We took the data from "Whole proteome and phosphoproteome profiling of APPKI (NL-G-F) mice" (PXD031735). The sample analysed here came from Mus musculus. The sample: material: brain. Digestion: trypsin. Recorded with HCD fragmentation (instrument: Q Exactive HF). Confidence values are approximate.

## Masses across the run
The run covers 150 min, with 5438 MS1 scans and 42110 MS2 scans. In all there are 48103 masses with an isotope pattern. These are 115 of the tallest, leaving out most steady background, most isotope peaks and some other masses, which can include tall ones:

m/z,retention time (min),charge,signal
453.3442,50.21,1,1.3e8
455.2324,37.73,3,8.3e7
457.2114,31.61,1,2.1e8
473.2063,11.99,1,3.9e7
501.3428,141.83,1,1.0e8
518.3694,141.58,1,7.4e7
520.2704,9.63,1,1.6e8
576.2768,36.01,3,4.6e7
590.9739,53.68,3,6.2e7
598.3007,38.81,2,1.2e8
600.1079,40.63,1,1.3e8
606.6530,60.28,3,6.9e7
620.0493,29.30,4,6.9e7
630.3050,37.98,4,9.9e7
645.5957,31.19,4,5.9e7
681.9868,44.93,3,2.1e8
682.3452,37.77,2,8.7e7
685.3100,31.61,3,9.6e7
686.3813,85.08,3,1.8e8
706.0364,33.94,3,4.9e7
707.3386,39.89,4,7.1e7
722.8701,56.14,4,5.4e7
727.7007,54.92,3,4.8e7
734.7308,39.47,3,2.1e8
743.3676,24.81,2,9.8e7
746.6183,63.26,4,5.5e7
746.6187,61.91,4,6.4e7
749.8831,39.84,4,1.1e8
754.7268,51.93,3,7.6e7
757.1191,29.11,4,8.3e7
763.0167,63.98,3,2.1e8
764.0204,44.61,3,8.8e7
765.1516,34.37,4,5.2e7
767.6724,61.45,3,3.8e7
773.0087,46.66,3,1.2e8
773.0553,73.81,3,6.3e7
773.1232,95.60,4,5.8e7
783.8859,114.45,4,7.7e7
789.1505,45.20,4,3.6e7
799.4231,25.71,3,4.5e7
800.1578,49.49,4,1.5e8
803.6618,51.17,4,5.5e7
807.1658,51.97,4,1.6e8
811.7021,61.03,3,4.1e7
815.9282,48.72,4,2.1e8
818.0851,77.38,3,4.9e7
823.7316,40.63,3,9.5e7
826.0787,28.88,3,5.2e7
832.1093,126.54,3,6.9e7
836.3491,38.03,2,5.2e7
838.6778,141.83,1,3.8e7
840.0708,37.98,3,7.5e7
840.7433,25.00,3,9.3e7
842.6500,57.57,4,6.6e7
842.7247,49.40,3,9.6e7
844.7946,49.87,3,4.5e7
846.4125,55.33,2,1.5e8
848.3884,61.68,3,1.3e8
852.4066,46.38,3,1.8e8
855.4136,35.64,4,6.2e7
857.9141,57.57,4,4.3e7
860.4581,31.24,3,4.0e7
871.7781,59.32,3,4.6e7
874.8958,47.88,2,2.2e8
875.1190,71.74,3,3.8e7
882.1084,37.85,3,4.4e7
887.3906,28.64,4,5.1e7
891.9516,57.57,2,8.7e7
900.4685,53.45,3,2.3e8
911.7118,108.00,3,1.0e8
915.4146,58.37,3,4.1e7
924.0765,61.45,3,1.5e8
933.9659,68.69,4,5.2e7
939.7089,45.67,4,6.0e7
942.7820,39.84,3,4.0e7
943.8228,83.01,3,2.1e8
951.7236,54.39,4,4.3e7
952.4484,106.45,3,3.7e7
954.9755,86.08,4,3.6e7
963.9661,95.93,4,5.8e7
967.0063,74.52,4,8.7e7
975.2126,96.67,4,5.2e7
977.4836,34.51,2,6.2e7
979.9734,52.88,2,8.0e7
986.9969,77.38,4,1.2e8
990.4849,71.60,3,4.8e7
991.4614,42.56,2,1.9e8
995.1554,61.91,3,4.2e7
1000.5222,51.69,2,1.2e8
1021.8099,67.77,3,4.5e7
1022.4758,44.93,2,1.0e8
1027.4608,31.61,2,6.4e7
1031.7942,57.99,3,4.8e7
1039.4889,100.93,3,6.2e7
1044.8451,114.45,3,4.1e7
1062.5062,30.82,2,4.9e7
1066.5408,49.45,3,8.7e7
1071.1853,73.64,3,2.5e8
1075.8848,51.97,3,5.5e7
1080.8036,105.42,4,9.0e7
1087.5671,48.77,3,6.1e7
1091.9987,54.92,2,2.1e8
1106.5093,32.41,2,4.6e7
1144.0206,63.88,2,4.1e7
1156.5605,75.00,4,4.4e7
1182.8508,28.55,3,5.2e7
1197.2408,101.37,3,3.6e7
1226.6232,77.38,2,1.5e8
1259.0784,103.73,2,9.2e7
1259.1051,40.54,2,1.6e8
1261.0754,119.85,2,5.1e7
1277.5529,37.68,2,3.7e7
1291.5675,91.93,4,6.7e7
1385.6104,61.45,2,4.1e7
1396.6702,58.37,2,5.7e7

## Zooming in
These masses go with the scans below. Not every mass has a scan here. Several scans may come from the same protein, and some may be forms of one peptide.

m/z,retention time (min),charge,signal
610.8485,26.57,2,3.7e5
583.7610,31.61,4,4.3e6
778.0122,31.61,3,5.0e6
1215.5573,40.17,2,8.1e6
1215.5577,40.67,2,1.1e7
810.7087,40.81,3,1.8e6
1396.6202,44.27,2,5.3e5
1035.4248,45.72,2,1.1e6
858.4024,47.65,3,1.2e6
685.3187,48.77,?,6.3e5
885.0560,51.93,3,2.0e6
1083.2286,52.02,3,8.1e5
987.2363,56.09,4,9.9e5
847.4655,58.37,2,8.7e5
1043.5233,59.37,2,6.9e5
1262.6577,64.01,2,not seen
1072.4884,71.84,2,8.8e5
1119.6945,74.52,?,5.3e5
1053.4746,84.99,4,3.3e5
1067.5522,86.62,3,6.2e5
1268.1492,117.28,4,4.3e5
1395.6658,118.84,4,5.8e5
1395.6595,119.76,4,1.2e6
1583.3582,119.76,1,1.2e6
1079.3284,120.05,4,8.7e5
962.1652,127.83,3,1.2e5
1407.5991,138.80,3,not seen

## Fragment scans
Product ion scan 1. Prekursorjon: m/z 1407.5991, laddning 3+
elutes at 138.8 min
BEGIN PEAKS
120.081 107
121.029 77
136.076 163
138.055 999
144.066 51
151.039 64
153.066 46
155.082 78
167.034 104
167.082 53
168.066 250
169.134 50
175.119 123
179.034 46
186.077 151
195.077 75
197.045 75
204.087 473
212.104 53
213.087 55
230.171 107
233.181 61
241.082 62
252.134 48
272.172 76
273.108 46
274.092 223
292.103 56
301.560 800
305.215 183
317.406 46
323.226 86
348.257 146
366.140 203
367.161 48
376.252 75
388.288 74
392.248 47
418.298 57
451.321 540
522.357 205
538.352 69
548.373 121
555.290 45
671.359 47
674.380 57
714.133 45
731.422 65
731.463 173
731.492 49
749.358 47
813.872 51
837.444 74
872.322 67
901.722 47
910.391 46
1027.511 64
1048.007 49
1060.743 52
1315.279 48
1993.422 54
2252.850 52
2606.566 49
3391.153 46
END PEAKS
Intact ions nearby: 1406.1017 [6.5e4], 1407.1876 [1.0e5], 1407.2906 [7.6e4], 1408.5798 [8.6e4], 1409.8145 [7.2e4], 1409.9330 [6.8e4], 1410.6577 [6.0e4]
Putative peptide: no reliable match

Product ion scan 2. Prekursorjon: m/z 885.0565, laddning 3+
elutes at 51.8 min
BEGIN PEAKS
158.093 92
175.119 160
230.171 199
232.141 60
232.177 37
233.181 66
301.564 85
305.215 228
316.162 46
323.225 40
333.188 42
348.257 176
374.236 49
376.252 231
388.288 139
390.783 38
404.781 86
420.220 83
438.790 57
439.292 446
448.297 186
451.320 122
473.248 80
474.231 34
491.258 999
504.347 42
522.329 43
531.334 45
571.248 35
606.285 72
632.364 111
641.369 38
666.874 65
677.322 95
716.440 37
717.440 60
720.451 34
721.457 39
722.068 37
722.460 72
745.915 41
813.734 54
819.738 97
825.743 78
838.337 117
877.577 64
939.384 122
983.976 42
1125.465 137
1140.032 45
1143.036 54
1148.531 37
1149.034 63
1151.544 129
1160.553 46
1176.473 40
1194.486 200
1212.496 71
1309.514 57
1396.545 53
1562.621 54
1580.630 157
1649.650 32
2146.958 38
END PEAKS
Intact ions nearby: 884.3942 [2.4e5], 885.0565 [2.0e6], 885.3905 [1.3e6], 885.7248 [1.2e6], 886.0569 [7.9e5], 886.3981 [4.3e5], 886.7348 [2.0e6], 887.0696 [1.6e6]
Putative peptide: (+304.21)-AK(+304.21)S(+79.97)PSSDS(+79.97)WTC(+57.02)ADASTGR isolated at M+1 (40%); alternatively (+304.21)-AK(+304.21)S(+79.97)PSSDSWT(+79.97)C(+57.02)ADASTGR isolated at M+1 (40%); alternatively something else (20%)
Assignments for the leading candidate: y5 (491.258), b3-H3PO4++ (439.292), b1 (376.252), cleaved tag (305.215), a1 (348.257), y1 (175.119), b7-H3PO4++ (632.364), y7 (677.322), y1-NH3 (158.093), b2++ (404.781), y4 (420.220), y5-H2O (473.248), y6 (606.285), b3-H3PO4 (877.577), y2 (232.141), y3-NH3 (316.162), b5-H3PO4++ (531.334), y3 (333.188), y5-NH3 (474.231)

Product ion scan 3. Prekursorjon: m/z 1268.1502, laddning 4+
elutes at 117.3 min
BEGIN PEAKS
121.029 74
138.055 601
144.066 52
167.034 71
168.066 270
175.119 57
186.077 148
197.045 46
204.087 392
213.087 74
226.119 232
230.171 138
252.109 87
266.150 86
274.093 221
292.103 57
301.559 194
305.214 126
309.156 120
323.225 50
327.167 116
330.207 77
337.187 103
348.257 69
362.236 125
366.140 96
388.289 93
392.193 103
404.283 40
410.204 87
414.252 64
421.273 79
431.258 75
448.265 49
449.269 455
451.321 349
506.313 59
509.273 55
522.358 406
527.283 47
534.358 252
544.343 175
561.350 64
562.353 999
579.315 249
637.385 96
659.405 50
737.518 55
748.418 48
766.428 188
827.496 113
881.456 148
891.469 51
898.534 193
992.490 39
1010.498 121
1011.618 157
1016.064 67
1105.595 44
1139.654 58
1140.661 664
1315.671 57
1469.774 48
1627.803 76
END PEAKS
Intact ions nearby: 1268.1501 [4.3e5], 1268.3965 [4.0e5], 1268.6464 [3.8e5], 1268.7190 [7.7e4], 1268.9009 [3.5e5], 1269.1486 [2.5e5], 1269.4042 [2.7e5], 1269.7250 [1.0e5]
Putative peptide: (+304.21)-GSLPPAALEPQTTVIHNPVDGIK(+304.21)ES(+79.97)SDSTNTTIEDEDAK(+304.21) (35%); alternatively (+304.21)-GSLPPAALEPQTTVIHNPVDGIK(+304.21)ESS(+79.97)DSTNTTIEDEDAK(+304.21) (30%); alternatively (+304.21)-GSLPPAALEPQTTVIHNPVDGIK(+304.21)ESSDS(+79.97)TNTTIEDEDAK(+304.21) (10%); alternatively (+304.21)-GSLPPAALEPQTTVIHNPVDGIK(+304.21)ESSDSTNT(+79.97)TIEDEDAK(+304.21) (5%); alternatively something else (20%)
Assignments for the leading candidate: b3 (562.353), b9 (1140.661), b2 (449.269), y2 (522.358), y1 (451.321), a3 (534.358), internal PPAALE (579.315), internal PQ (226.119), b7 (898.534), y4 (766.428), b3-H2O (544.343), b8 (1011.618), y5 (881.456), cleaved tag (305.214), b1 (362.236), y6 (1010.498), internal PQT-H2O (309.156), internal PQT (327.167), b6 (827.496), internal PPAA (337.187), y3 (637.385), internal HN (252.109), internal PPA (266.150), a2 (421.273), y12 (1627.803), b2-H2O (431.258), b17++ (1016.064), y19-H3PO4++ (1315.671), b4 (659.405), y4-H2O (748.418), internal PQTTV (527.283), y6-H2O (992.490)

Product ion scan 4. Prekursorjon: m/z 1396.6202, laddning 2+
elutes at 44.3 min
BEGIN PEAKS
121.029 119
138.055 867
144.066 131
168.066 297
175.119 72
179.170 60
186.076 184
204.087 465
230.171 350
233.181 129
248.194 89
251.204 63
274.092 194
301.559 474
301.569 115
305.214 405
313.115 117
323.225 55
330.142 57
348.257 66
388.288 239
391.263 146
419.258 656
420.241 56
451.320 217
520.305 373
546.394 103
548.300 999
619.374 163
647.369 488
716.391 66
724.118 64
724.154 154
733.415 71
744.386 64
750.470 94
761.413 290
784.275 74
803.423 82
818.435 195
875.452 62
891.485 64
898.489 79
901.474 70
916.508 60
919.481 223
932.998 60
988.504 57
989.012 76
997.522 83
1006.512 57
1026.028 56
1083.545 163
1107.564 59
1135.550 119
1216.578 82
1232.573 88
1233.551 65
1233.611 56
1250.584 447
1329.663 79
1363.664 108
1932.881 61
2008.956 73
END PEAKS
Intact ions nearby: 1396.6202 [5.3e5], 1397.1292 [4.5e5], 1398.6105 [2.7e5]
Putative peptide: (+304.21)-NEVNGTSEDIK(+304.21)S(+79.97)EGDTQS(+79.97)N (85%); alternatively (+304.21)-NEVNGTSEDIK(+304.21)S(+79.97)EGDT(+79.97)QSN (15%)
Assignments for the leading candidate: b2 (548.300), b1 (419.258), b3 (647.369), b9 (1250.584), cleaved tag (305.214), a2 (520.305), b4 (761.413), b6 (919.481), b5 (818.435), b15-H3PO4++ (1083.545), a3 (619.374), a1 (391.263), b8 (1135.550), b10 (1363.664), internal IK(+304.21) (546.394), b9-H2O (1232.573), b13-H3PO4++ (997.522), b11++ (898.489), a4 (733.415), b6-H2O (901.474), b9-NH3 (1233.551), b4-NH3 (744.386), a6 (891.485), b12-H3PO4++ (932.998), a8 (1107.564), b7 (1006.512), b7-H2O (988.504), y3-H3PO4 (330.142), b14-H3PO4++ (1026.028)

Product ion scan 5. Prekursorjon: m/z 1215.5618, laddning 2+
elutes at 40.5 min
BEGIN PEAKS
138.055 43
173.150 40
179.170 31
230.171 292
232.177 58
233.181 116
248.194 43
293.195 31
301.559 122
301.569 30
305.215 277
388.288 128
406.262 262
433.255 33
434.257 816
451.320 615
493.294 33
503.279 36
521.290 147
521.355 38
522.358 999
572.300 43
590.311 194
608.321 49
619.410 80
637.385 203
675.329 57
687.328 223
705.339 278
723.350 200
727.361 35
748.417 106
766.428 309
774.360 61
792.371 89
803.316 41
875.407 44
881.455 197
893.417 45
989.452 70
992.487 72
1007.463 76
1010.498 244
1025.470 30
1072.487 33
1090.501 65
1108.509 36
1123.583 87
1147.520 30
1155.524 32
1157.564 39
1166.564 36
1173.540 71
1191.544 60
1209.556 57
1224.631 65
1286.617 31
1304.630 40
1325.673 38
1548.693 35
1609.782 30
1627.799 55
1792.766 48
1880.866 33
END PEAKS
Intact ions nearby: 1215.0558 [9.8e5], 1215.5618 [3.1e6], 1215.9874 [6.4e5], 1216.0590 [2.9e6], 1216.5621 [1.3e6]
Putative peptide: (+304.21)-ESSDS(+79.97)TNTTIEDEDAK(+304.21) (55%); alternatively (+304.21)-ESSDST(+79.97)NTTIEDEDAK(+304.21) (25%); alternatively (+304.21)-ESSDSTNT(+79.97)TIEDEDAK(+304.21) (10%); alternatively (+304.21)-ESS(+79.97)DSTNTTIEDEDAK(+304.21) (10%)
Assignments for the leading candidate: y2 (522.358), b1 (434.257), y1 (451.320), y4 (766.428), b4-H2O (705.339), cleaved tag (305.215), a1 (406.262), y6 (1010.498), y3 (637.385), b4 (723.350), y5 (881.455), b3-H2O (590.311), b2 (521.290), y4-H2O (748.417), b5-H3PO4 (792.371), y7 (1123.583), b7-H3PO4 (1007.463), y6-H2O (992.487), y8 (1224.631), b9-H3PO4 (1209.556), b3 (608.321), b6-H3PO4 (893.417), y9 (1325.673), b2-H2O (503.279), b8-H3PO4 (1108.509), precursor-H3PO4++ (1166.564), a2 (493.294), y12-H3PO4 (1609.782)

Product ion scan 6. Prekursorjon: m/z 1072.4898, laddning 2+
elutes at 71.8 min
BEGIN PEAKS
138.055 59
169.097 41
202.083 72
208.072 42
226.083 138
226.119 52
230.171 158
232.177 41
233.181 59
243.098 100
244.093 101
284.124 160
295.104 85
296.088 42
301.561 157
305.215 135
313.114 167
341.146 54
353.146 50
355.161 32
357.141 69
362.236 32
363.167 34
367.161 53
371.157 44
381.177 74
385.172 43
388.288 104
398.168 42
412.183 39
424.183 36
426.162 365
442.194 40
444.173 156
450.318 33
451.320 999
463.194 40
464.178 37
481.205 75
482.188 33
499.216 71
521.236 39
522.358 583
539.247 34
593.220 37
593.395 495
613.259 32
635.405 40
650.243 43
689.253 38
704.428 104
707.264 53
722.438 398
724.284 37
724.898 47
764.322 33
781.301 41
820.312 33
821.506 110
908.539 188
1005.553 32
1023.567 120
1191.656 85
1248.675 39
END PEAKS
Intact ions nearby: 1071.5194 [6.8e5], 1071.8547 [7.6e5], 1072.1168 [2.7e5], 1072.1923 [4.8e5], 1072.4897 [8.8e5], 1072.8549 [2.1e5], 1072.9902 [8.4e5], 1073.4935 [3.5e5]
Putative peptide: (+42.01)-AENSLS(+79.97)DGGPADSVEAAK(+304.21) (98%)
Assignments: y1 (451.320), y2 (522.358), y3 (593.395), y4 (722.438), b4-H2O (426.162), y6 (908.539), internal PAD (284.124), b4 (444.173), internal EN-H2O (226.083), cleaved tag (305.215), y7 (1023.567), y5 (821.506), y4-H2O (704.428), internal EN (244.093), b2 (243.098), y9 (1191.656), internal NS (202.083), b3 (357.141), internal GPAD (341.146), internal GPA (226.119), internal PADS (371.157), internal PA (169.097), y10 (1248.675), b5-H2O (539.247), y7-H2O (1005.553)

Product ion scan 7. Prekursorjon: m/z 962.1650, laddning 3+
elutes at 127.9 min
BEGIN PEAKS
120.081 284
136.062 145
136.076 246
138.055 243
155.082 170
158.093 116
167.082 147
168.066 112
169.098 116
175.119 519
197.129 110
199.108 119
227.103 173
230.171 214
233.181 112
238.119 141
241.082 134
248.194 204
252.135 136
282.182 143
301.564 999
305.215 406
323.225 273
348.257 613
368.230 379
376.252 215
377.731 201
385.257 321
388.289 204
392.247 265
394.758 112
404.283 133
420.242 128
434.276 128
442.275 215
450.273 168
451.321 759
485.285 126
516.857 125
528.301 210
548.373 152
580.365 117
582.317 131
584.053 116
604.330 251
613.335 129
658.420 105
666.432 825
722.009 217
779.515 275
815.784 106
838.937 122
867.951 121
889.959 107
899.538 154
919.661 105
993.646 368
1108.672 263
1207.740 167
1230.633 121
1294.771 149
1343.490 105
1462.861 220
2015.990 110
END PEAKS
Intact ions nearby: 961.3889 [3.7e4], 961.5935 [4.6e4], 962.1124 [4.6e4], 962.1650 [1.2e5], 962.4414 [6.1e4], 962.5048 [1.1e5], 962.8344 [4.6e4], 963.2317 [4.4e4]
Putative peptide: (+304.21)-ARPAAQSS(+79.97)TS(+79.97)PASVDTLLPALPLR isolated at M+1 (50%); alternatively (+304.21)-ARPAAQS(+79.97)STS(+79.97)PASVDTLLPALPLR isolated at M+1 (30%); alternatively (+304.21)-ARPAAQSS(+79.97)T(+79.97)SPASVDTLLPALPLR isolated at M+1 (10%)
Assignments for the leading candidate: y6 (666.432), a1 (348.257), y1 (175.119), cleaved tag (305.215), y3-NH3 (368.230), y9 (993.646), y3 (385.257), y7 (779.515), y10 (1108.672), y14 (1462.861), b1 (376.252), b8-H3PO4++ (528.301), b5-NH3++ (377.731), b6++ (450.273), y11 (1207.740), b6 (899.538), y12 (1294.771), internal LPA (282.182), y1-NH3 (158.093)

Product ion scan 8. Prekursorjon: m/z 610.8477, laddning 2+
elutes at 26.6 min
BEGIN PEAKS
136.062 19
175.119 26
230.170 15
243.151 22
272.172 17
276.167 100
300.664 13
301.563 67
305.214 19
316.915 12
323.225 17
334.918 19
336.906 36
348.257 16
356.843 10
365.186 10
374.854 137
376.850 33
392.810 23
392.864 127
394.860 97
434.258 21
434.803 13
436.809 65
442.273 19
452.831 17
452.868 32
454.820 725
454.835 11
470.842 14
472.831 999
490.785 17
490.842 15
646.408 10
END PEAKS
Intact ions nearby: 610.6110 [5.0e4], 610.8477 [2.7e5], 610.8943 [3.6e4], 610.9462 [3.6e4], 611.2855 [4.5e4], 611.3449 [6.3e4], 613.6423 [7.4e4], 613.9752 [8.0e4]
Putative peptide: (+304.21)-EVISPDTR (45%); alternatively something else (55%)
Assignments: y2 (276.167), y1 (175.119), b1 (434.258), cleaved tag (305.214), b3 (646.408)

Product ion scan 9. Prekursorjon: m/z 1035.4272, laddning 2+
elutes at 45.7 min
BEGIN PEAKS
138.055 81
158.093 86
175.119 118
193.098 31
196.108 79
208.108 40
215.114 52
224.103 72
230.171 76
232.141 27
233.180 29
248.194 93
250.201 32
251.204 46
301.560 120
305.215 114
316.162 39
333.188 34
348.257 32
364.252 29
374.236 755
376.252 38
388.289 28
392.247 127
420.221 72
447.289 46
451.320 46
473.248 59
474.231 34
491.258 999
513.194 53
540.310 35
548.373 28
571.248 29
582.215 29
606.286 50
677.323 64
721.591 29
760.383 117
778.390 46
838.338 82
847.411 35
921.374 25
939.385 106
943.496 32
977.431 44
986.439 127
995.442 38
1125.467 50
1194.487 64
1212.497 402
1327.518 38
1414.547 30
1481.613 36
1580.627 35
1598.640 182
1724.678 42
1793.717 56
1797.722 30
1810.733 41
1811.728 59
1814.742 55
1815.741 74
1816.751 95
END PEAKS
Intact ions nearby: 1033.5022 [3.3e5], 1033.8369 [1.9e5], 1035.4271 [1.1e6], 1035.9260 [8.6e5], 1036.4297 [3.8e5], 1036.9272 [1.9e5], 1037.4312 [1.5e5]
Putative peptide: (+304.21)-SPSSDS(+79.97)WTC(+57.02)ADASTGR isolated at M+1 (65%); alternatively (+304.21)-SPSS(+79.97)DSWTC(+57.02)ADASTGR isolated at M+1 (10%); alternatively (+304.21)-S(+79.97)PSSDSWTC(+57.02)ADASTGR isolated at M+1 (5%); alternatively (+304.21)-SPS(+79.97)SDSWTC(+57.02)ADASTGR isolated at M+1 (5%); alternatively something else (15%)
Assignments for the leading candidate: y5 (491.258), b1 (392.247), y1 (175.119), b5-H2O (760.383), cleaved tag (305.215), y1-NH3 (158.093), y4 (420.221), y7 (677.323), y5-H2O (473.248), y2-NH3 (215.114), y6 (606.286), b5 (778.390), y3-NH3 (316.162), b6-H3PO4 (847.411), y5-NH3 (474.231), y3 (333.188), a1 (364.252), y2 (232.141), y9-NH3 (921.374)

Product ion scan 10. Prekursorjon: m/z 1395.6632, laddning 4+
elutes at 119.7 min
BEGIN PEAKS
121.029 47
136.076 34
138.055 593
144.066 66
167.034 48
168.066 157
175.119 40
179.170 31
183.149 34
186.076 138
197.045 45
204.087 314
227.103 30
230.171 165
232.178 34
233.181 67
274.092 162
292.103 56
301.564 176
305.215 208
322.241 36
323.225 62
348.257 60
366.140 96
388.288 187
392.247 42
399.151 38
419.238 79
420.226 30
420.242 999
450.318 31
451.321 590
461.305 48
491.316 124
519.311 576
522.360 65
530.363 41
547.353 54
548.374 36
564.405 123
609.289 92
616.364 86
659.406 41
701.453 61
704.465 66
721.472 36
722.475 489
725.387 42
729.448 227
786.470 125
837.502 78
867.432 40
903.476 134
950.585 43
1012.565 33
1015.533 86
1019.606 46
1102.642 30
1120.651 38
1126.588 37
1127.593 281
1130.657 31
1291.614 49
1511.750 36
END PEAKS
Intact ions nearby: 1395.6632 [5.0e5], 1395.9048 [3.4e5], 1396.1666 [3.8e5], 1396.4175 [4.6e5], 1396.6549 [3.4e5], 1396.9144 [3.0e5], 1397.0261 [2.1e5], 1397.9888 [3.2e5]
Putative peptide: (+304.21)-DVPLGPEDPK(+304.21)EEDGSFDYS(+79.97)DEDNK(+304.21)PLQGS(+79.97)QTS(+79.97)LDGTIK(+304.21) (15%); alternatively (+304.21)-DVPLGPEDPK(+304.21)EEDGS(+79.97)FDYS(+79.97)DEDNK(+304.21)PLQGSQTS(+79.97)LDGTIK(+304.21) (15%); alternatively (+304.21)-DVPLGPEDPK(+304.21)EEDGS(+79.97)FDYSDEDNK(+304.21)PLQGS(+79.97)QTS(+79.97)LDGTIK(+304.21) (15%); alternatively (+304.21)-DVPLGPEDPK(+304.21)EEDGSFDY(+79.97)S(+79.97)DEDNK(+304.21)PLQGSQTS(+79.97)LDGTIK(+304.21) (10%); alternatively something else (45%)
Assignments for the leading candidate: b1 (420.242), y1 (451.321), b2 (519.311), y4 (722.475), b8 (1127.593), b4 (729.448), cleaved tag (305.215), internal PK(+304.21)EED (903.476), b5 (786.470), a2 (491.316), y2 (564.405), internal PLGPED (609.289), b13++ (1015.533), b3 (616.364), y5 (837.502), y4-H2O (704.465), a4 (701.453), internal NK(+304.21) (547.353), y7-H3PO4 (1019.606), y6 (950.585), a1 (392.247), internal PK(+304.21)E (659.406), internal PK(+304.21) (530.363), y8-H3PO4 (1120.651), internal GPED (399.151), Imm-Y (136.076), b7 (1012.565), internal PE (227.103)

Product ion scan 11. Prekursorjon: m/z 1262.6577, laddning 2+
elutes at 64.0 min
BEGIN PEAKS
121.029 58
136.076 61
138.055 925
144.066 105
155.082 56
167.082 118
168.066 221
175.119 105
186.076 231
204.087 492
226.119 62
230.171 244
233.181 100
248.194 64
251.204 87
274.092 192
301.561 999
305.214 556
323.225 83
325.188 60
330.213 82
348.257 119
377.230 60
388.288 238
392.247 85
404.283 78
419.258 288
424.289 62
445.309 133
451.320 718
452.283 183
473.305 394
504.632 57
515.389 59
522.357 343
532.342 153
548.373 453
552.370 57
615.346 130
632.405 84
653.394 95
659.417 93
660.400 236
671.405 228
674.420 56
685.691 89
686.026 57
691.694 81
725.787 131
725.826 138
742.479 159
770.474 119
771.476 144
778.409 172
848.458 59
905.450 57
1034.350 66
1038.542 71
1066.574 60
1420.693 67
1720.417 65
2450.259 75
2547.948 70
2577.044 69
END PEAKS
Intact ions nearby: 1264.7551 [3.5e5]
Putative peptide: none found

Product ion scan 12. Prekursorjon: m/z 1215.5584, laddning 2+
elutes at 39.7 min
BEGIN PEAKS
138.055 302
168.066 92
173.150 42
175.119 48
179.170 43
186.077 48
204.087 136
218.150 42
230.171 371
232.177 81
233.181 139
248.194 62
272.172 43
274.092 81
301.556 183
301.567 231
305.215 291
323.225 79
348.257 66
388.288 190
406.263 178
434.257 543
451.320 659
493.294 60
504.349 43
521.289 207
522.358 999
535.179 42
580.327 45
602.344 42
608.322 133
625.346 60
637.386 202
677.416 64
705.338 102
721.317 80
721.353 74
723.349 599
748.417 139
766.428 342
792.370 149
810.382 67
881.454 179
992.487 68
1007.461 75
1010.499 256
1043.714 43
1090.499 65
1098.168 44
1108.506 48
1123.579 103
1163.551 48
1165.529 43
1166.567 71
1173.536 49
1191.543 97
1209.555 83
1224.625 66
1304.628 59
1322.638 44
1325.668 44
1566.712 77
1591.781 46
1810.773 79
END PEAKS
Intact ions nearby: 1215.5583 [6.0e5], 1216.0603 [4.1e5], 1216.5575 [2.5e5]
Putative peptide: (+304.21)-ESSDST(+79.97)NTTIEDEDAK(+304.21) (85%); alternatively (+304.21)-ESSDS(+79.97)TNTTIEDEDAK(+304.21) (10%)
Assignments for the leading candidate: y2 (522.358), y1 (451.320), b4 (723.349), b1 (434.257), y4 (766.428), cleaved tag (305.215), y6 (1010.499), b2 (521.289), y3 (637.386), y5 (881.454), a1 (406.263), b5-H2O (792.370), y4-H2O (748.417), b3 (608.322), y7 (1123.579), b4-H2O (705.338), b9-H3PO4 (1209.555), b14-H3PO4 (1810.773), b12-H3PO4 (1566.712), b7-H3PO4 (1007.461), precursor-H3PO4++ (1166.567), y6-H2O (992.487), b5 (810.382), y8 (1224.625), a2 (493.294), b8-H3PO4 (1108.506), a3 (580.327), b10-H3PO4 (1322.638), y9 (1325.668), y2-H2O (504.349)

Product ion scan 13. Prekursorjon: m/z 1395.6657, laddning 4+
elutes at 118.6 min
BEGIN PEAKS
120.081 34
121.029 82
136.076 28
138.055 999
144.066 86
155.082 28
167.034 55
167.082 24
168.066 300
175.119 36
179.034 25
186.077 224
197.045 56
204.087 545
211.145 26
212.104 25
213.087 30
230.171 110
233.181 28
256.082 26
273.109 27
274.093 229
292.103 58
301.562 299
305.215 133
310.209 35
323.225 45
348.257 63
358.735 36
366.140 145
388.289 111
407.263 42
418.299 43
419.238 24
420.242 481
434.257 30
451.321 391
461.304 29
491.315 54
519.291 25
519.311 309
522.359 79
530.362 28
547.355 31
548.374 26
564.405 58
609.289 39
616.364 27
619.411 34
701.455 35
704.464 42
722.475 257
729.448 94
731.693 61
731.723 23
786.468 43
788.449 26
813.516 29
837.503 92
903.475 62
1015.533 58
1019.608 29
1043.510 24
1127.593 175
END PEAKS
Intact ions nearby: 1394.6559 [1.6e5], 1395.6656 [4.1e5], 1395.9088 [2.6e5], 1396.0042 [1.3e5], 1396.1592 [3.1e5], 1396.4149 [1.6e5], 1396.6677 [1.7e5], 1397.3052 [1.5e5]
Putative peptide: (+304.21)-DVPLGPEDPK(+304.21)EEDGSFDYS(+79.97)DEDNK(+304.21)PLQGS(+79.97)QTS(+79.97)LDGTIK(+304.21) (10%); alternatively (+304.21)-DVPLGPEDPK(+304.21)EEDGS(+79.97)FDYSDEDNK(+304.21)PLQGS(+79.97)QTS(+79.97)LDGTIK(+304.21) (10%); alternatively (+304.21)-DVPLGPEDPK(+304.21)EEDGS(+79.97)FDYS(+79.97)DEDNK(+304.21)PLQGSQTS(+79.97)LDGTIK(+304.21) (10%); alternatively (+304.21)-DVPLGPEDPK(+304.21)EEDGSFDYS(+79.97)DEDNK(+304.21)PLQGSQT(+79.97)S(+79.97)LDGTIK(+304.21) (5%); alternatively something else (65%)
Assignments for the leading candidate: b1 (420.242), y1 (451.321), b2 (519.311), y4 (722.475), b8 (1127.593), cleaved tag (305.215), b4 (729.448), y5 (837.503), internal PK(+304.21)EED (903.475), y2 (564.405), b13++ (1015.533), a2 (491.315), b5 (786.468), y4-H2O (704.464), internal PLGPED (609.289), a4 (701.455), Imm-F (120.081), y7-H3PO4 (1019.608), Imm-Y (136.076), b3 (616.364), internal PK(+304.21)EE (788.449)

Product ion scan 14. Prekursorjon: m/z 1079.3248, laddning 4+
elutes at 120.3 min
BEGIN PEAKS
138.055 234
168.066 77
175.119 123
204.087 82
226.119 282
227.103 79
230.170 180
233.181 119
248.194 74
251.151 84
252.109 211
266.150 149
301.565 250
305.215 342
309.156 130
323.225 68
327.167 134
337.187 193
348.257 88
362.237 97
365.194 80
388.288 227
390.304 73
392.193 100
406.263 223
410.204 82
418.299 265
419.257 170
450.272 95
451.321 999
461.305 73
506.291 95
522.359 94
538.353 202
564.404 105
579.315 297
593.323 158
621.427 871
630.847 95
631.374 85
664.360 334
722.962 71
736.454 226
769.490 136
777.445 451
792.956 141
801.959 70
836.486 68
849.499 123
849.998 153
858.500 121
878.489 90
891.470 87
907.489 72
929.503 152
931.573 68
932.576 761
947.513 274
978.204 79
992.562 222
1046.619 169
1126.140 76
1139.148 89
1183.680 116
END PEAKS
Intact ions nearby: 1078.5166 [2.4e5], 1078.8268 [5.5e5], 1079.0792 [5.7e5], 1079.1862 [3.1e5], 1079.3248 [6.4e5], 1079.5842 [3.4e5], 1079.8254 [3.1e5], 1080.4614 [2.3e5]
Putative peptide: (+304.21)-NSSAITS(+79.97)PK(+304.21)GS(+79.97)LPPAALEPQTTVIHNPVDGIK(+304.21) isolated at M+2 (55%); alternatively (+304.21)-NSSAITS(+79.97)PK(+304.21)GS(+79.97)LPPAALEPQ(+0.98)TTVIHNPVDGIK(+304.21) isolated at M+1 (25%); alternatively (+304.21)-NSSAITS(+79.97)PK(+304.21)GSLPPAALEPQT(+79.97)TVIHNPVDGIK(+304.21) isolated at M+2 (5%); alternatively (+304.21)-NSSAITS(+79.97)PK(+304.21)GSLPPAALEPQTT(+79.97)VIHNPVDGIK(+304.21) isolated at M+2 (5%)
Assignments for the leading candidate: y1 (451.321), y3 (621.427), y6 (932.576), b5 (777.445), cleaved tag (305.215), b4 (664.360), internal PPAALE (579.315), internal PQ (226.119), b7-H3PO4 (947.513), y4 (736.454), internal HN (252.109), internal PPAA (337.187), b1 (419.257), y7 (1046.619), b3 (593.323), internal PPA (266.150), internal PQT (327.167), internal PQT-H2O (309.156), y8 (1183.680), y2 (564.404), internal PPAAL (450.272), b2 (506.291), b6 (878.489), internal IH (251.151), internal IHN (365.194), internal EP (227.103), b12-H3PO4++ (907.489)

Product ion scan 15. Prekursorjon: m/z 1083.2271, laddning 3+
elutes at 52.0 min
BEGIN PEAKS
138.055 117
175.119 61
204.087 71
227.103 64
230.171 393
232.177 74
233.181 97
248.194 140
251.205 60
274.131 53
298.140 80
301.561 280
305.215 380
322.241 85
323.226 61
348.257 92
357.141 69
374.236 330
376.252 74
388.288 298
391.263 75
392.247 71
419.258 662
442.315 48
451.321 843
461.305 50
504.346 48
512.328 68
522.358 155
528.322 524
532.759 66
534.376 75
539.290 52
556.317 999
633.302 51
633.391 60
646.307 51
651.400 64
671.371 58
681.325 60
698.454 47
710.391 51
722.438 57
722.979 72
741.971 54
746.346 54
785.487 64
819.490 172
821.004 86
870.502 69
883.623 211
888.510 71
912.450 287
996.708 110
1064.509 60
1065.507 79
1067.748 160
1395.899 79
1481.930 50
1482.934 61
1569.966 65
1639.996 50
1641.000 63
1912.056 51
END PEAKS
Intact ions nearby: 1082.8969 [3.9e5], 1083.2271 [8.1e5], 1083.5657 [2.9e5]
Putative peptide: (+304.21)-NHPGSDTS(+79.97)PEAEASSGGGGVALK(+304.21)K(+304.21) isolated at M+2 (55%); alternatively (+304.21)-NHPGSDT(+79.97)SPEAEASSGGGGVALK(+304.21)K(+304.21) isolated at M+2 (30%); alternatively something else (15%)
Assignments for the leading candidate: b2 (556.317), y1 (451.321), b1 (419.258), a2 (528.322), cleaved tag (305.215), b6 (912.450), y2 (883.623), y4 (1067.748), y3 (996.708), internal PEA (298.140), a1 (391.263), y4++ (534.376), internal PGSD (357.141), internal PE (227.103), y12 M+1 (1641.000), y10 M+1 (1482.934), b2-NH3 (539.290), b4 (710.391), y10 (1481.930), y12 (1639.996), y2++ (442.315)

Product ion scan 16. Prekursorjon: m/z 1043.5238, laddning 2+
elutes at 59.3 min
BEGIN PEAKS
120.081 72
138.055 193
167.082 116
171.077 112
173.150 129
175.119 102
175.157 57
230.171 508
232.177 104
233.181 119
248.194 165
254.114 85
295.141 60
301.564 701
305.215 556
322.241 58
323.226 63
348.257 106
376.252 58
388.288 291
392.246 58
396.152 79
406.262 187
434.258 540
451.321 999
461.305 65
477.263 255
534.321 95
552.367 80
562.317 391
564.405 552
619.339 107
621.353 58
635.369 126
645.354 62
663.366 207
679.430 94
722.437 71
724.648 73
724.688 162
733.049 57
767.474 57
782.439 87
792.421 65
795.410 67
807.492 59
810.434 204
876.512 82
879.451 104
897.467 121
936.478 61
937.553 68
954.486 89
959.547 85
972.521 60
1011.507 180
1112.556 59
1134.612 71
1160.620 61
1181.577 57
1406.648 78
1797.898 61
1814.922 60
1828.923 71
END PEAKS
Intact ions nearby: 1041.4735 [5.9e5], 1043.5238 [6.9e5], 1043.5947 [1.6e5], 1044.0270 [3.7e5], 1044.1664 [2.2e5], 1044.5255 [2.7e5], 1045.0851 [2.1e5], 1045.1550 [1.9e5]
Putative peptide: (+304.21)-EQTFSGGTS(+79.97)QDIK(+304.21) (98%)
Assignments: y1 (451.321), cleaved tag (305.215), y2 (564.405), b1 (434.258), b2 (562.317), b3 (663.366), b4 (810.434), a1 (406.262), b7 (1011.507), a3 (635.369), b5 (897.467), b5-H2O (879.451), a2 (534.321), y3 (679.430), b6 (954.486), a4 (782.439), y5-H3PO4 (876.512), y10-NH3 (1406.648), Imm-F (120.081), b4-H2O (792.421), b3-H2O (645.354), b6-H2O (936.478), y4 (807.492), b8 (1112.556), b9-H3PO4 (1181.577)

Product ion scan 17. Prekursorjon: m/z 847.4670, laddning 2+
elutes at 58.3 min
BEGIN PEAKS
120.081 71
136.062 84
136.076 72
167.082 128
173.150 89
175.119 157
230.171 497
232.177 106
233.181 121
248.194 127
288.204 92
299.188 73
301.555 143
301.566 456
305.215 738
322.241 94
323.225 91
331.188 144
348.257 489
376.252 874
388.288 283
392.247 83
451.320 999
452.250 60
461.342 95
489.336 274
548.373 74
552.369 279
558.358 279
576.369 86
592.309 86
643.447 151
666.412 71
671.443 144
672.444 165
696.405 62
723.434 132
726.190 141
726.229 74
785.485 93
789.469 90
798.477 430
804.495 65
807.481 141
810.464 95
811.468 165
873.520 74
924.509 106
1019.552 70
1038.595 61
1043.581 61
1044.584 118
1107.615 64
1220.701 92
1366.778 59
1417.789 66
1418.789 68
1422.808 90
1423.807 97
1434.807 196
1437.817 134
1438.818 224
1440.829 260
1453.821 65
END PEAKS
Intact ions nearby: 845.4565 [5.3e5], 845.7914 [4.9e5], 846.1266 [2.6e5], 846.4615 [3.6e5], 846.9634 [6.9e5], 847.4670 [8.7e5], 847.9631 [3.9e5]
Putative peptide: (+304.21)-ALS(+79.97)INSGNTK(+304.21) isolated at M+1 (99%)
Assignments: y1 (451.320), b1 (376.252), cleaved tag (305.215), a1 (348.257), b3-H3PO4 (558.358), y2 (552.369), b2 (489.336), b4-H3PO4 M+1 (672.444), y5 M+1 (811.468), b4-H3PO4 (671.443), y4 (723.434), b8-H3PO4 M+1 (1044.584), y6 (924.509), y5 (810.464), a2 (461.342), b5-H3PO4 (785.485), y3 (666.412), b8-H3PO4 (1043.581)

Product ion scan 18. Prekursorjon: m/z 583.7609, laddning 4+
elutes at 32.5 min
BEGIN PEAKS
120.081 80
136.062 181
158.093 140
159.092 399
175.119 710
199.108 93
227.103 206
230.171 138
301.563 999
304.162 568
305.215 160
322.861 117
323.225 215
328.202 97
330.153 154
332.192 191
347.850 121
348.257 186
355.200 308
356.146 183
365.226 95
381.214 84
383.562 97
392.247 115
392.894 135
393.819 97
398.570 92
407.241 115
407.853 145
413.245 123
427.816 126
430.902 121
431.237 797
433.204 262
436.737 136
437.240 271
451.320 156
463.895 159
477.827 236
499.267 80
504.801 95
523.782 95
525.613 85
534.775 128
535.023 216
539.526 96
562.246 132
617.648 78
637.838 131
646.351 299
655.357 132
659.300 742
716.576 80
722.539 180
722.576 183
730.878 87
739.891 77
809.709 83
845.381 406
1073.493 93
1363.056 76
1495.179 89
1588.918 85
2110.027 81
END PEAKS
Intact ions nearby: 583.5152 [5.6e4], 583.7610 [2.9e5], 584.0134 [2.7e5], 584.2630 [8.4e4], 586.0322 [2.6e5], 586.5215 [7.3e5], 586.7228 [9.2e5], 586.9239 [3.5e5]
Putative peptide: (+304.21)-RGHGS(+79.97)RGS(+79.97)LDWPEEER (99%)
Assignments: y5 (659.300), y1 (175.119), y2 (304.162), y6 (845.381), Imm-W (159.092), y3 (433.204), internal PEE (356.146), cleaved tag (305.215), y5++ (330.153), y1-NH3 (158.093), y4 (562.246), b3++ (328.202), y8 (1073.493)

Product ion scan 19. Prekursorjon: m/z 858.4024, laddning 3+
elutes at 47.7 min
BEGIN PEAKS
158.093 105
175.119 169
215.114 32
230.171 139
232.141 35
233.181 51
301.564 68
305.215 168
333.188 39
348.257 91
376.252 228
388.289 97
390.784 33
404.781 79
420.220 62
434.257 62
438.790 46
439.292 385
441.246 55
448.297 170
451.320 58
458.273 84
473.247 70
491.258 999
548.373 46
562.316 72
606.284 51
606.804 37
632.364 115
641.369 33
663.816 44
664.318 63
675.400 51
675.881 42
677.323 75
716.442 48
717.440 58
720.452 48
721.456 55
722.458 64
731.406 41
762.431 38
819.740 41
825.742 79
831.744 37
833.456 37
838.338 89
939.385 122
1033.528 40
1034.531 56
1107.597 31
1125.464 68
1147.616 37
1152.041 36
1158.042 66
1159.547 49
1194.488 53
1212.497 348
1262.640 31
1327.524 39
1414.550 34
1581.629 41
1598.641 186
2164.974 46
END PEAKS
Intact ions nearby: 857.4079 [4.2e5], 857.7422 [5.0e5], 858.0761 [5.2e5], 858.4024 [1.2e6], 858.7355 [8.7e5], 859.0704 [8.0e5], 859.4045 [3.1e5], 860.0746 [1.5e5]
Putative peptide: (+304.21)-AK(+304.21)S(+79.97)PSSDSWTC(+57.02)ADASTGR isolated at M+1 (50%); alternatively (+304.21)-AK(+304.21)SPSS(+79.97)DSWTC(+57.02)ADASTGR isolated at M+1 (20%); alternatively (+304.21)-AK(+304.21)SPS(+79.97)SDSWTC(+57.02)ADASTGR isolated at M+1 (15%); alternatively (+304.21)-AK(+304.21)SPSSDS(+79.97)WTC(+57.02)ADASTGR isolated at M+1 (10%)
Assignments for the leading candidate: y5 (491.258), b3-H3PO4++ (439.292), b1 (376.252), y1 (175.119), cleaved tag (305.215), b7-H3PO4++ (632.364), y1-NH3 (158.093), a1 (348.257), b2++ (404.781), y7 (677.323), y5-H2O (473.247), y4 (420.220), y11-NH3 (1194.488), y6 (606.284), b8-H3PO4++ (675.881), y3 (333.188), y2 (232.141), y2-NH3 (215.114)

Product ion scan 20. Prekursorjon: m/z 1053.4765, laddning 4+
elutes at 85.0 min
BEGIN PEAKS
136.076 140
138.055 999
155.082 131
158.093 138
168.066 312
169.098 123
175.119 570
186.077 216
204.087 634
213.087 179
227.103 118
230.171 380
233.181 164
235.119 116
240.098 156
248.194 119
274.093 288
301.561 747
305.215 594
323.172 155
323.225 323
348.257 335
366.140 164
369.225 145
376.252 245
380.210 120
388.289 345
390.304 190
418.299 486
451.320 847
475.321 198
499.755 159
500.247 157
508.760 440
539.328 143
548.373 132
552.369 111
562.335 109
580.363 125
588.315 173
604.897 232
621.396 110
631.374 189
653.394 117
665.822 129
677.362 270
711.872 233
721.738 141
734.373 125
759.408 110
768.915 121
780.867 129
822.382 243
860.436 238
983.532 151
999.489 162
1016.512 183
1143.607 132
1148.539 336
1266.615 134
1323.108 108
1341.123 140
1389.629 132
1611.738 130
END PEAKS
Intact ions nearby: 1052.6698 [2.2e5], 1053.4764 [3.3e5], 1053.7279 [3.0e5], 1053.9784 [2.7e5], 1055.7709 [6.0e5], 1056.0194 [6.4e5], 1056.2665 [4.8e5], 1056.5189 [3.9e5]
Putative peptide: (+304.21)-K(+304.21)QEEDDS(+79.97)LS(+79.97)DAGTYTIETEAQDQEVEEARR (75%); alternatively something else (25%)
Assignments: cleaved tag (305.215), y1 (175.119), y8++ (508.760), y20++ (1148.539), b6++ (677.362), b7-H3PO4++ (711.872), y8 (1016.512), y8-NH3 (999.489), y8-H2O++ (499.755), y8-NH3++ (500.247), Imm-Y (136.076), y1-NH3 (158.093), y11++ (665.822), y13++ (780.867), y6++ (380.210), y6 (759.408), b4++ (562.335)

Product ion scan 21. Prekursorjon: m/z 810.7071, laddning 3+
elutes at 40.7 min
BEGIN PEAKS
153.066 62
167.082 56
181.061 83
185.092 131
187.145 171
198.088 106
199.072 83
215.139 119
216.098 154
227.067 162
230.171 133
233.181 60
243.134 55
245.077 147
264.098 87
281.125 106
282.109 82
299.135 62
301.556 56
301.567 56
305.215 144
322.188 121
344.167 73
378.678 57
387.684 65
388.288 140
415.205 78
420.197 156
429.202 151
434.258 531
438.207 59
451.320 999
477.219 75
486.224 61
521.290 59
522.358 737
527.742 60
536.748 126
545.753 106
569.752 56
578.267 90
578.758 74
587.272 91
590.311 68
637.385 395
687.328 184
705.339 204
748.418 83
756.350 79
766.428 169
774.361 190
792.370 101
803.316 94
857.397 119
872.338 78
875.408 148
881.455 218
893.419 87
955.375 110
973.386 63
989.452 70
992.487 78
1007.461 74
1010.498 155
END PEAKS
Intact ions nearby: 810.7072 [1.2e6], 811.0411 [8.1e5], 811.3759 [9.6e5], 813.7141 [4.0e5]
Same neutral mass as scan 12, at another charge. A modification may sit on another residue here, which would move the fragments between the two sites. Shared peaks include that scan's b1, b2, y1, y2, y3, y4, y5 and y6.
Putative peptide: (+304.21)-ESS(+79.97)DSTNTTIEDEDAK(+304.21) (95%)
Assignments: y1 (451.320), y2 (522.358), b1 (434.258), y3 (637.385), y5 (881.455), b4-H3PO4 (705.339), internal TI-CO (187.145), y4 (766.428), internal ED-H2O (227.067), y6 (1010.498), internal TN (216.098), internal ED (245.077), cleaved tag (305.215), internal TI (215.139), internal TN-H2O (198.088), b5-H3PO4 (792.370), b4 (803.316), b6-H3PO4 (893.419), y4-H2O (748.418), y6-H2O (992.487), b5-H2O (872.338), b7-H3PO4 (1007.461), b3-H3PO4 (590.311), b6-H2O (973.386), b2 (521.290), internal IE (243.134)

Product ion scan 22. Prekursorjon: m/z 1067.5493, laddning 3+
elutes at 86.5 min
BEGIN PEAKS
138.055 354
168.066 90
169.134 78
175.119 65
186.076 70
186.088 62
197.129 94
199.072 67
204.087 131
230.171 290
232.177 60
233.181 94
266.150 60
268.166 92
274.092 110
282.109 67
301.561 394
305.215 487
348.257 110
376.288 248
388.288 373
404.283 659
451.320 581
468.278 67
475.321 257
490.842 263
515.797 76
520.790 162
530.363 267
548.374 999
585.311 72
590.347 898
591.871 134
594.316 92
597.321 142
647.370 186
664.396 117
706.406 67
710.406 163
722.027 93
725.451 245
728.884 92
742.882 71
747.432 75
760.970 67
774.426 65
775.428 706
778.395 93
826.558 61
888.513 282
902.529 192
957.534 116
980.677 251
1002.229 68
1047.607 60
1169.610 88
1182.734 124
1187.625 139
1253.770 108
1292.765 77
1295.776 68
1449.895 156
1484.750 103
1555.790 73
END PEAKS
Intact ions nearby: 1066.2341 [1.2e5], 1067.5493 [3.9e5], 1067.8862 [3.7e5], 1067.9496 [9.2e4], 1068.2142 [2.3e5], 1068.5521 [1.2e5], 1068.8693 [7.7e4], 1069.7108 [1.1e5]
Putative peptide: (+304.21)-VADGQIS(+79.97)TEVS(+79.97)EAPVASDK(+304.21)PK(+304.21) (65%); alternatively (+304.21)-VADGQIST(+79.97)EVS(+79.97)EAPVASDK(+304.21)PK(+304.21) (35%)
Assignments for the leading candidate: y2 (548.374), b3 (590.347), b5 (775.428), b1 (404.283), y1 (451.320), cleaved tag (305.215), b6 (888.513), y2-H2O (530.363), y3++ (490.842), b2 (475.321), y3 (980.677), a1 (376.288), y8++ (725.451), internal PVASDK(+304.21) (902.529), b4 (647.370), y8 (1449.895), b9-H3PO4 (1187.625), y5++ (591.871), y5 (1182.734), b7-H3PO4 (957.534), y6 (1253.770), internal PV (197.129), internal APV (268.166), internal PV-CO (169.134), a5 (747.432), y9++ (760.970), internal ASDK(+304.21) (706.406), internal GQ (186.088)

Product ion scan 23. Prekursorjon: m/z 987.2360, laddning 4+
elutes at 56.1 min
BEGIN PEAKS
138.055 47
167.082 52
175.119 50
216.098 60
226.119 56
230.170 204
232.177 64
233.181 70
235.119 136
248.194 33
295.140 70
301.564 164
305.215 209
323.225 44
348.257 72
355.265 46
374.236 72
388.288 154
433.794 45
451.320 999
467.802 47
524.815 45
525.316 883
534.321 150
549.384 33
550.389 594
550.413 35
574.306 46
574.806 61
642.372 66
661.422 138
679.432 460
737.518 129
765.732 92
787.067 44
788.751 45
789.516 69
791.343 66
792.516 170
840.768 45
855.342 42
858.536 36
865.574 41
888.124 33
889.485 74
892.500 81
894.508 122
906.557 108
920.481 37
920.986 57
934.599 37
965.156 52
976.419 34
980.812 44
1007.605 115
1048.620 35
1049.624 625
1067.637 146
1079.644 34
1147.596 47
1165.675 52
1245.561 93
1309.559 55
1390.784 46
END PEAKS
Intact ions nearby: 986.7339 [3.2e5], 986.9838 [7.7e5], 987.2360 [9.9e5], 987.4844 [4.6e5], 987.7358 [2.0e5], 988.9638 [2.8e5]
Putative peptide: (+304.21)-K(+304.21)QS(+79.97)DPHSM(+15.99)DRDGQTVS(+79.97)PQSATNLEVK(+304.21) isolated at M+2 (65%); alternatively (+304.21)-K(+304.21)QS(+79.97)DPHS(+79.97)M(+15.99)DRDGQTVSPQSATNLEVK(+304.21) isolated at M+2 (20%); alternatively (+304.21)-K(+304.21)QS(+79.97)DPHSM(+15.99)DRDGQT(+79.97)VSPQSATNLEVK(+304.21) isolated at M+2 (10%)
Assignments for the leading candidate: y1 (451.320), b4-H3PO4++ (525.316), b4-H3PO4 (1049.624), y2 (550.389), y3 (679.432), cleaved tag (305.215), y4 (792.516), y3-H2O (661.422), internal PH (235.119), b1 (737.518), y6 (1007.605), y5 (906.557), b6-H3PO4++ (642.372), b4++ M+1 (574.806), internal QS (216.098), internal PQ (226.119), y8 (1165.675), b3-H3PO4++ (467.802), b4 (1147.596), b4++ (574.306), y10 (1390.784), b2 (865.574), b3-H3PO4 (934.599)

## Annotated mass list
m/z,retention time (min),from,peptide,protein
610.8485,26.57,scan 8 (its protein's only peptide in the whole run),(+304.21)-EVISPDTR (only a guess),"Cyb5r3, if the peptide is right (rests on one peptide)"
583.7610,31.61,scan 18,(+304.21)-RGHGS(+79.97)RGS(+79.97)LDWPEEER,Cep170b
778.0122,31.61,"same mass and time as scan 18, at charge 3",(+304.21)-RGHGS(+79.97)RGS(+79.97)LDWPEEER,Cep170b
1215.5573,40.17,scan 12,(+304.21)-ESSDST(+79.97)NTTIEDEDAK(+304.21) (site uncertain),Camk2b
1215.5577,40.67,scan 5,(+304.21)-ESSDS(+79.97)TNTTIEDEDAK(+304.21) (site uncertain),Camk2b
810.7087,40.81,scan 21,(+304.21)-ESS(+79.97)DSTNTTIEDEDAK(+304.21),Camk2b
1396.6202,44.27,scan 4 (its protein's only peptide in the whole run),(+304.21)-NEVNGTSEDIK(+304.21)S(+79.97)EGDTQS(+79.97)N (site uncertain),Luc7l3 (rests on one peptide)
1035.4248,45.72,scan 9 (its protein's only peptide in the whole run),(+304.21)-SPSSDS(+79.97)WTC(+57.02)ADASTGR isolated at M+1 (site uncertain),Arfgap1 (rests on one peptide)
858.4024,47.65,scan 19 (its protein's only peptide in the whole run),(+304.21)-AK(+304.21)S(+79.97)PSSDSWTC(+57.02)ADASTGR isolated at M+1 (site uncertain),Arfgap1 (rests on one peptide)
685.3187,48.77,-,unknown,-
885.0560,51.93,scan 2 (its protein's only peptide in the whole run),(+304.21)-AK(+304.21)S(+79.97)PSSDS(+79.97)WTC(+57.02)ADASTGR isolated at M+1 (only a guess),"Arfgap1, if the peptide is right (rests on one peptide)"
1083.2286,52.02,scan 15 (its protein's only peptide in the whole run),(+304.21)-NHPGSDTS(+79.97)PEAEASSGGGGVALK(+304.21)K(+304.21) isolated at M+2 (site uncertain),Slc7a8 (rests on one peptide)
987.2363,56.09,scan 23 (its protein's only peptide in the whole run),(+304.21)-K(+304.21)QS(+79.97)DPHSM(+15.99)DRDGQTVS(+79.97)PQSATNLEVK(+304.21) isolated at M+2 (site uncertain),Slc4a8 (rests on one peptide)
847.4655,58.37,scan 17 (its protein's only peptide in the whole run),(+304.21)-ALS(+79.97)INSGNTK(+304.21) isolated at M+1,Slc4a8 (rests on one peptide)
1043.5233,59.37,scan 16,(+304.21)-EQTFSGGTS(+79.97)QDIK(+304.21),Thrap3
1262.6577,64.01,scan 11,unknown,-
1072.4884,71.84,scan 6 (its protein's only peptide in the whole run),(+42.01)-AENSLS(+79.97)DGGPADSVEAAK(+304.21),Nap1l4 (rests on one peptide)
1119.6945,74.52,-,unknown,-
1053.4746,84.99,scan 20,(+304.21)-K(+304.21)QEEDDS(+79.97)LS(+79.97)DAGTYTIETEAQDQEVEEARR (uncertain),"Cep170b, if the peptide is right"
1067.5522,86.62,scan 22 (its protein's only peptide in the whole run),(+304.21)-VADGQIS(+79.97)TEVS(+79.97)EAPVASDK(+304.21)PK(+304.21) (site uncertain),Slc6a1 (rests on one peptide)
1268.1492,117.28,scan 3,(+304.21)-GSLPPAALEPQTTVIHNPVDGIK(+304.21)ES(+79.97)SDSTNTTIEDEDAK(+304.21) (only a guess),"Camk2b, if the peptide is right"
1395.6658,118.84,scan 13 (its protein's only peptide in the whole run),(+304.21)-DVPLGPEDPK(+304.21)EEDGSFDYS(+79.97)DEDNK(+304.21)PLQGS(+79.97)QTS(+79.97)LDGTIK(+304.21) (only a guess),"Nfasc, if the peptide is right (rests on one peptide)"
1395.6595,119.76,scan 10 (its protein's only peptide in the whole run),(+304.21)-DVPLGPEDPK(+304.21)EEDGSFDYS(+79.97)DEDNK(+304.21)PLQGS(+79.97)QTS(+79.97)LDGTIK(+304.21) (only a guess),"Nfasc, if the peptide is right (rests on one peptide)"
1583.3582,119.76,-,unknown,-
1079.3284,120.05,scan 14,(+304.21)-NSSAITS(+79.97)PK(+304.21)GS(+79.97)LPPAALEPQTTVIHNPVDGIK(+304.21) isolated at M+2 (modification uncertain),Camk2b
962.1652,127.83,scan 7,(+304.21)-ARPAAQSS(+79.97)TS(+79.97)PASVDTLLPALPLR isolated at M+1 (site uncertain),Cep170b
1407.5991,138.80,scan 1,unknown,-

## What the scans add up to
- Scans 5, 12, 14 and 21: 2 peptides of Calcium/calmodulin-dependent protein kinase type II subunit beta (Camk2b, P28652). These scans cover residues 361-408 of its 542 residues. Scan 3 may belong here too.
- Scans 7 and 18: 2 peptides of Centrosomal protein of 170 kDa protein B (Cep170b, Q80U49). These scans cover residues 1025-1040 and 1524-1547 of its 1574 residues. Scan 20 may belong here too.
- Scans 9 and 19: 2 peptides of ADP-ribosylation factor GTPase-activating protein 1 (Arfgap1, Q9EPJ9). These scans cover residues 340-357 of its 414 residues. Scan 2 may belong here too.
- Scans 17 and 23: 2 peptides of Electroneutral sodium bicarbonate exchanger 1 (Slc4a8, Q8JZR6). These scans cover residues 244-269 and 1074-1083 of its 1089 residues.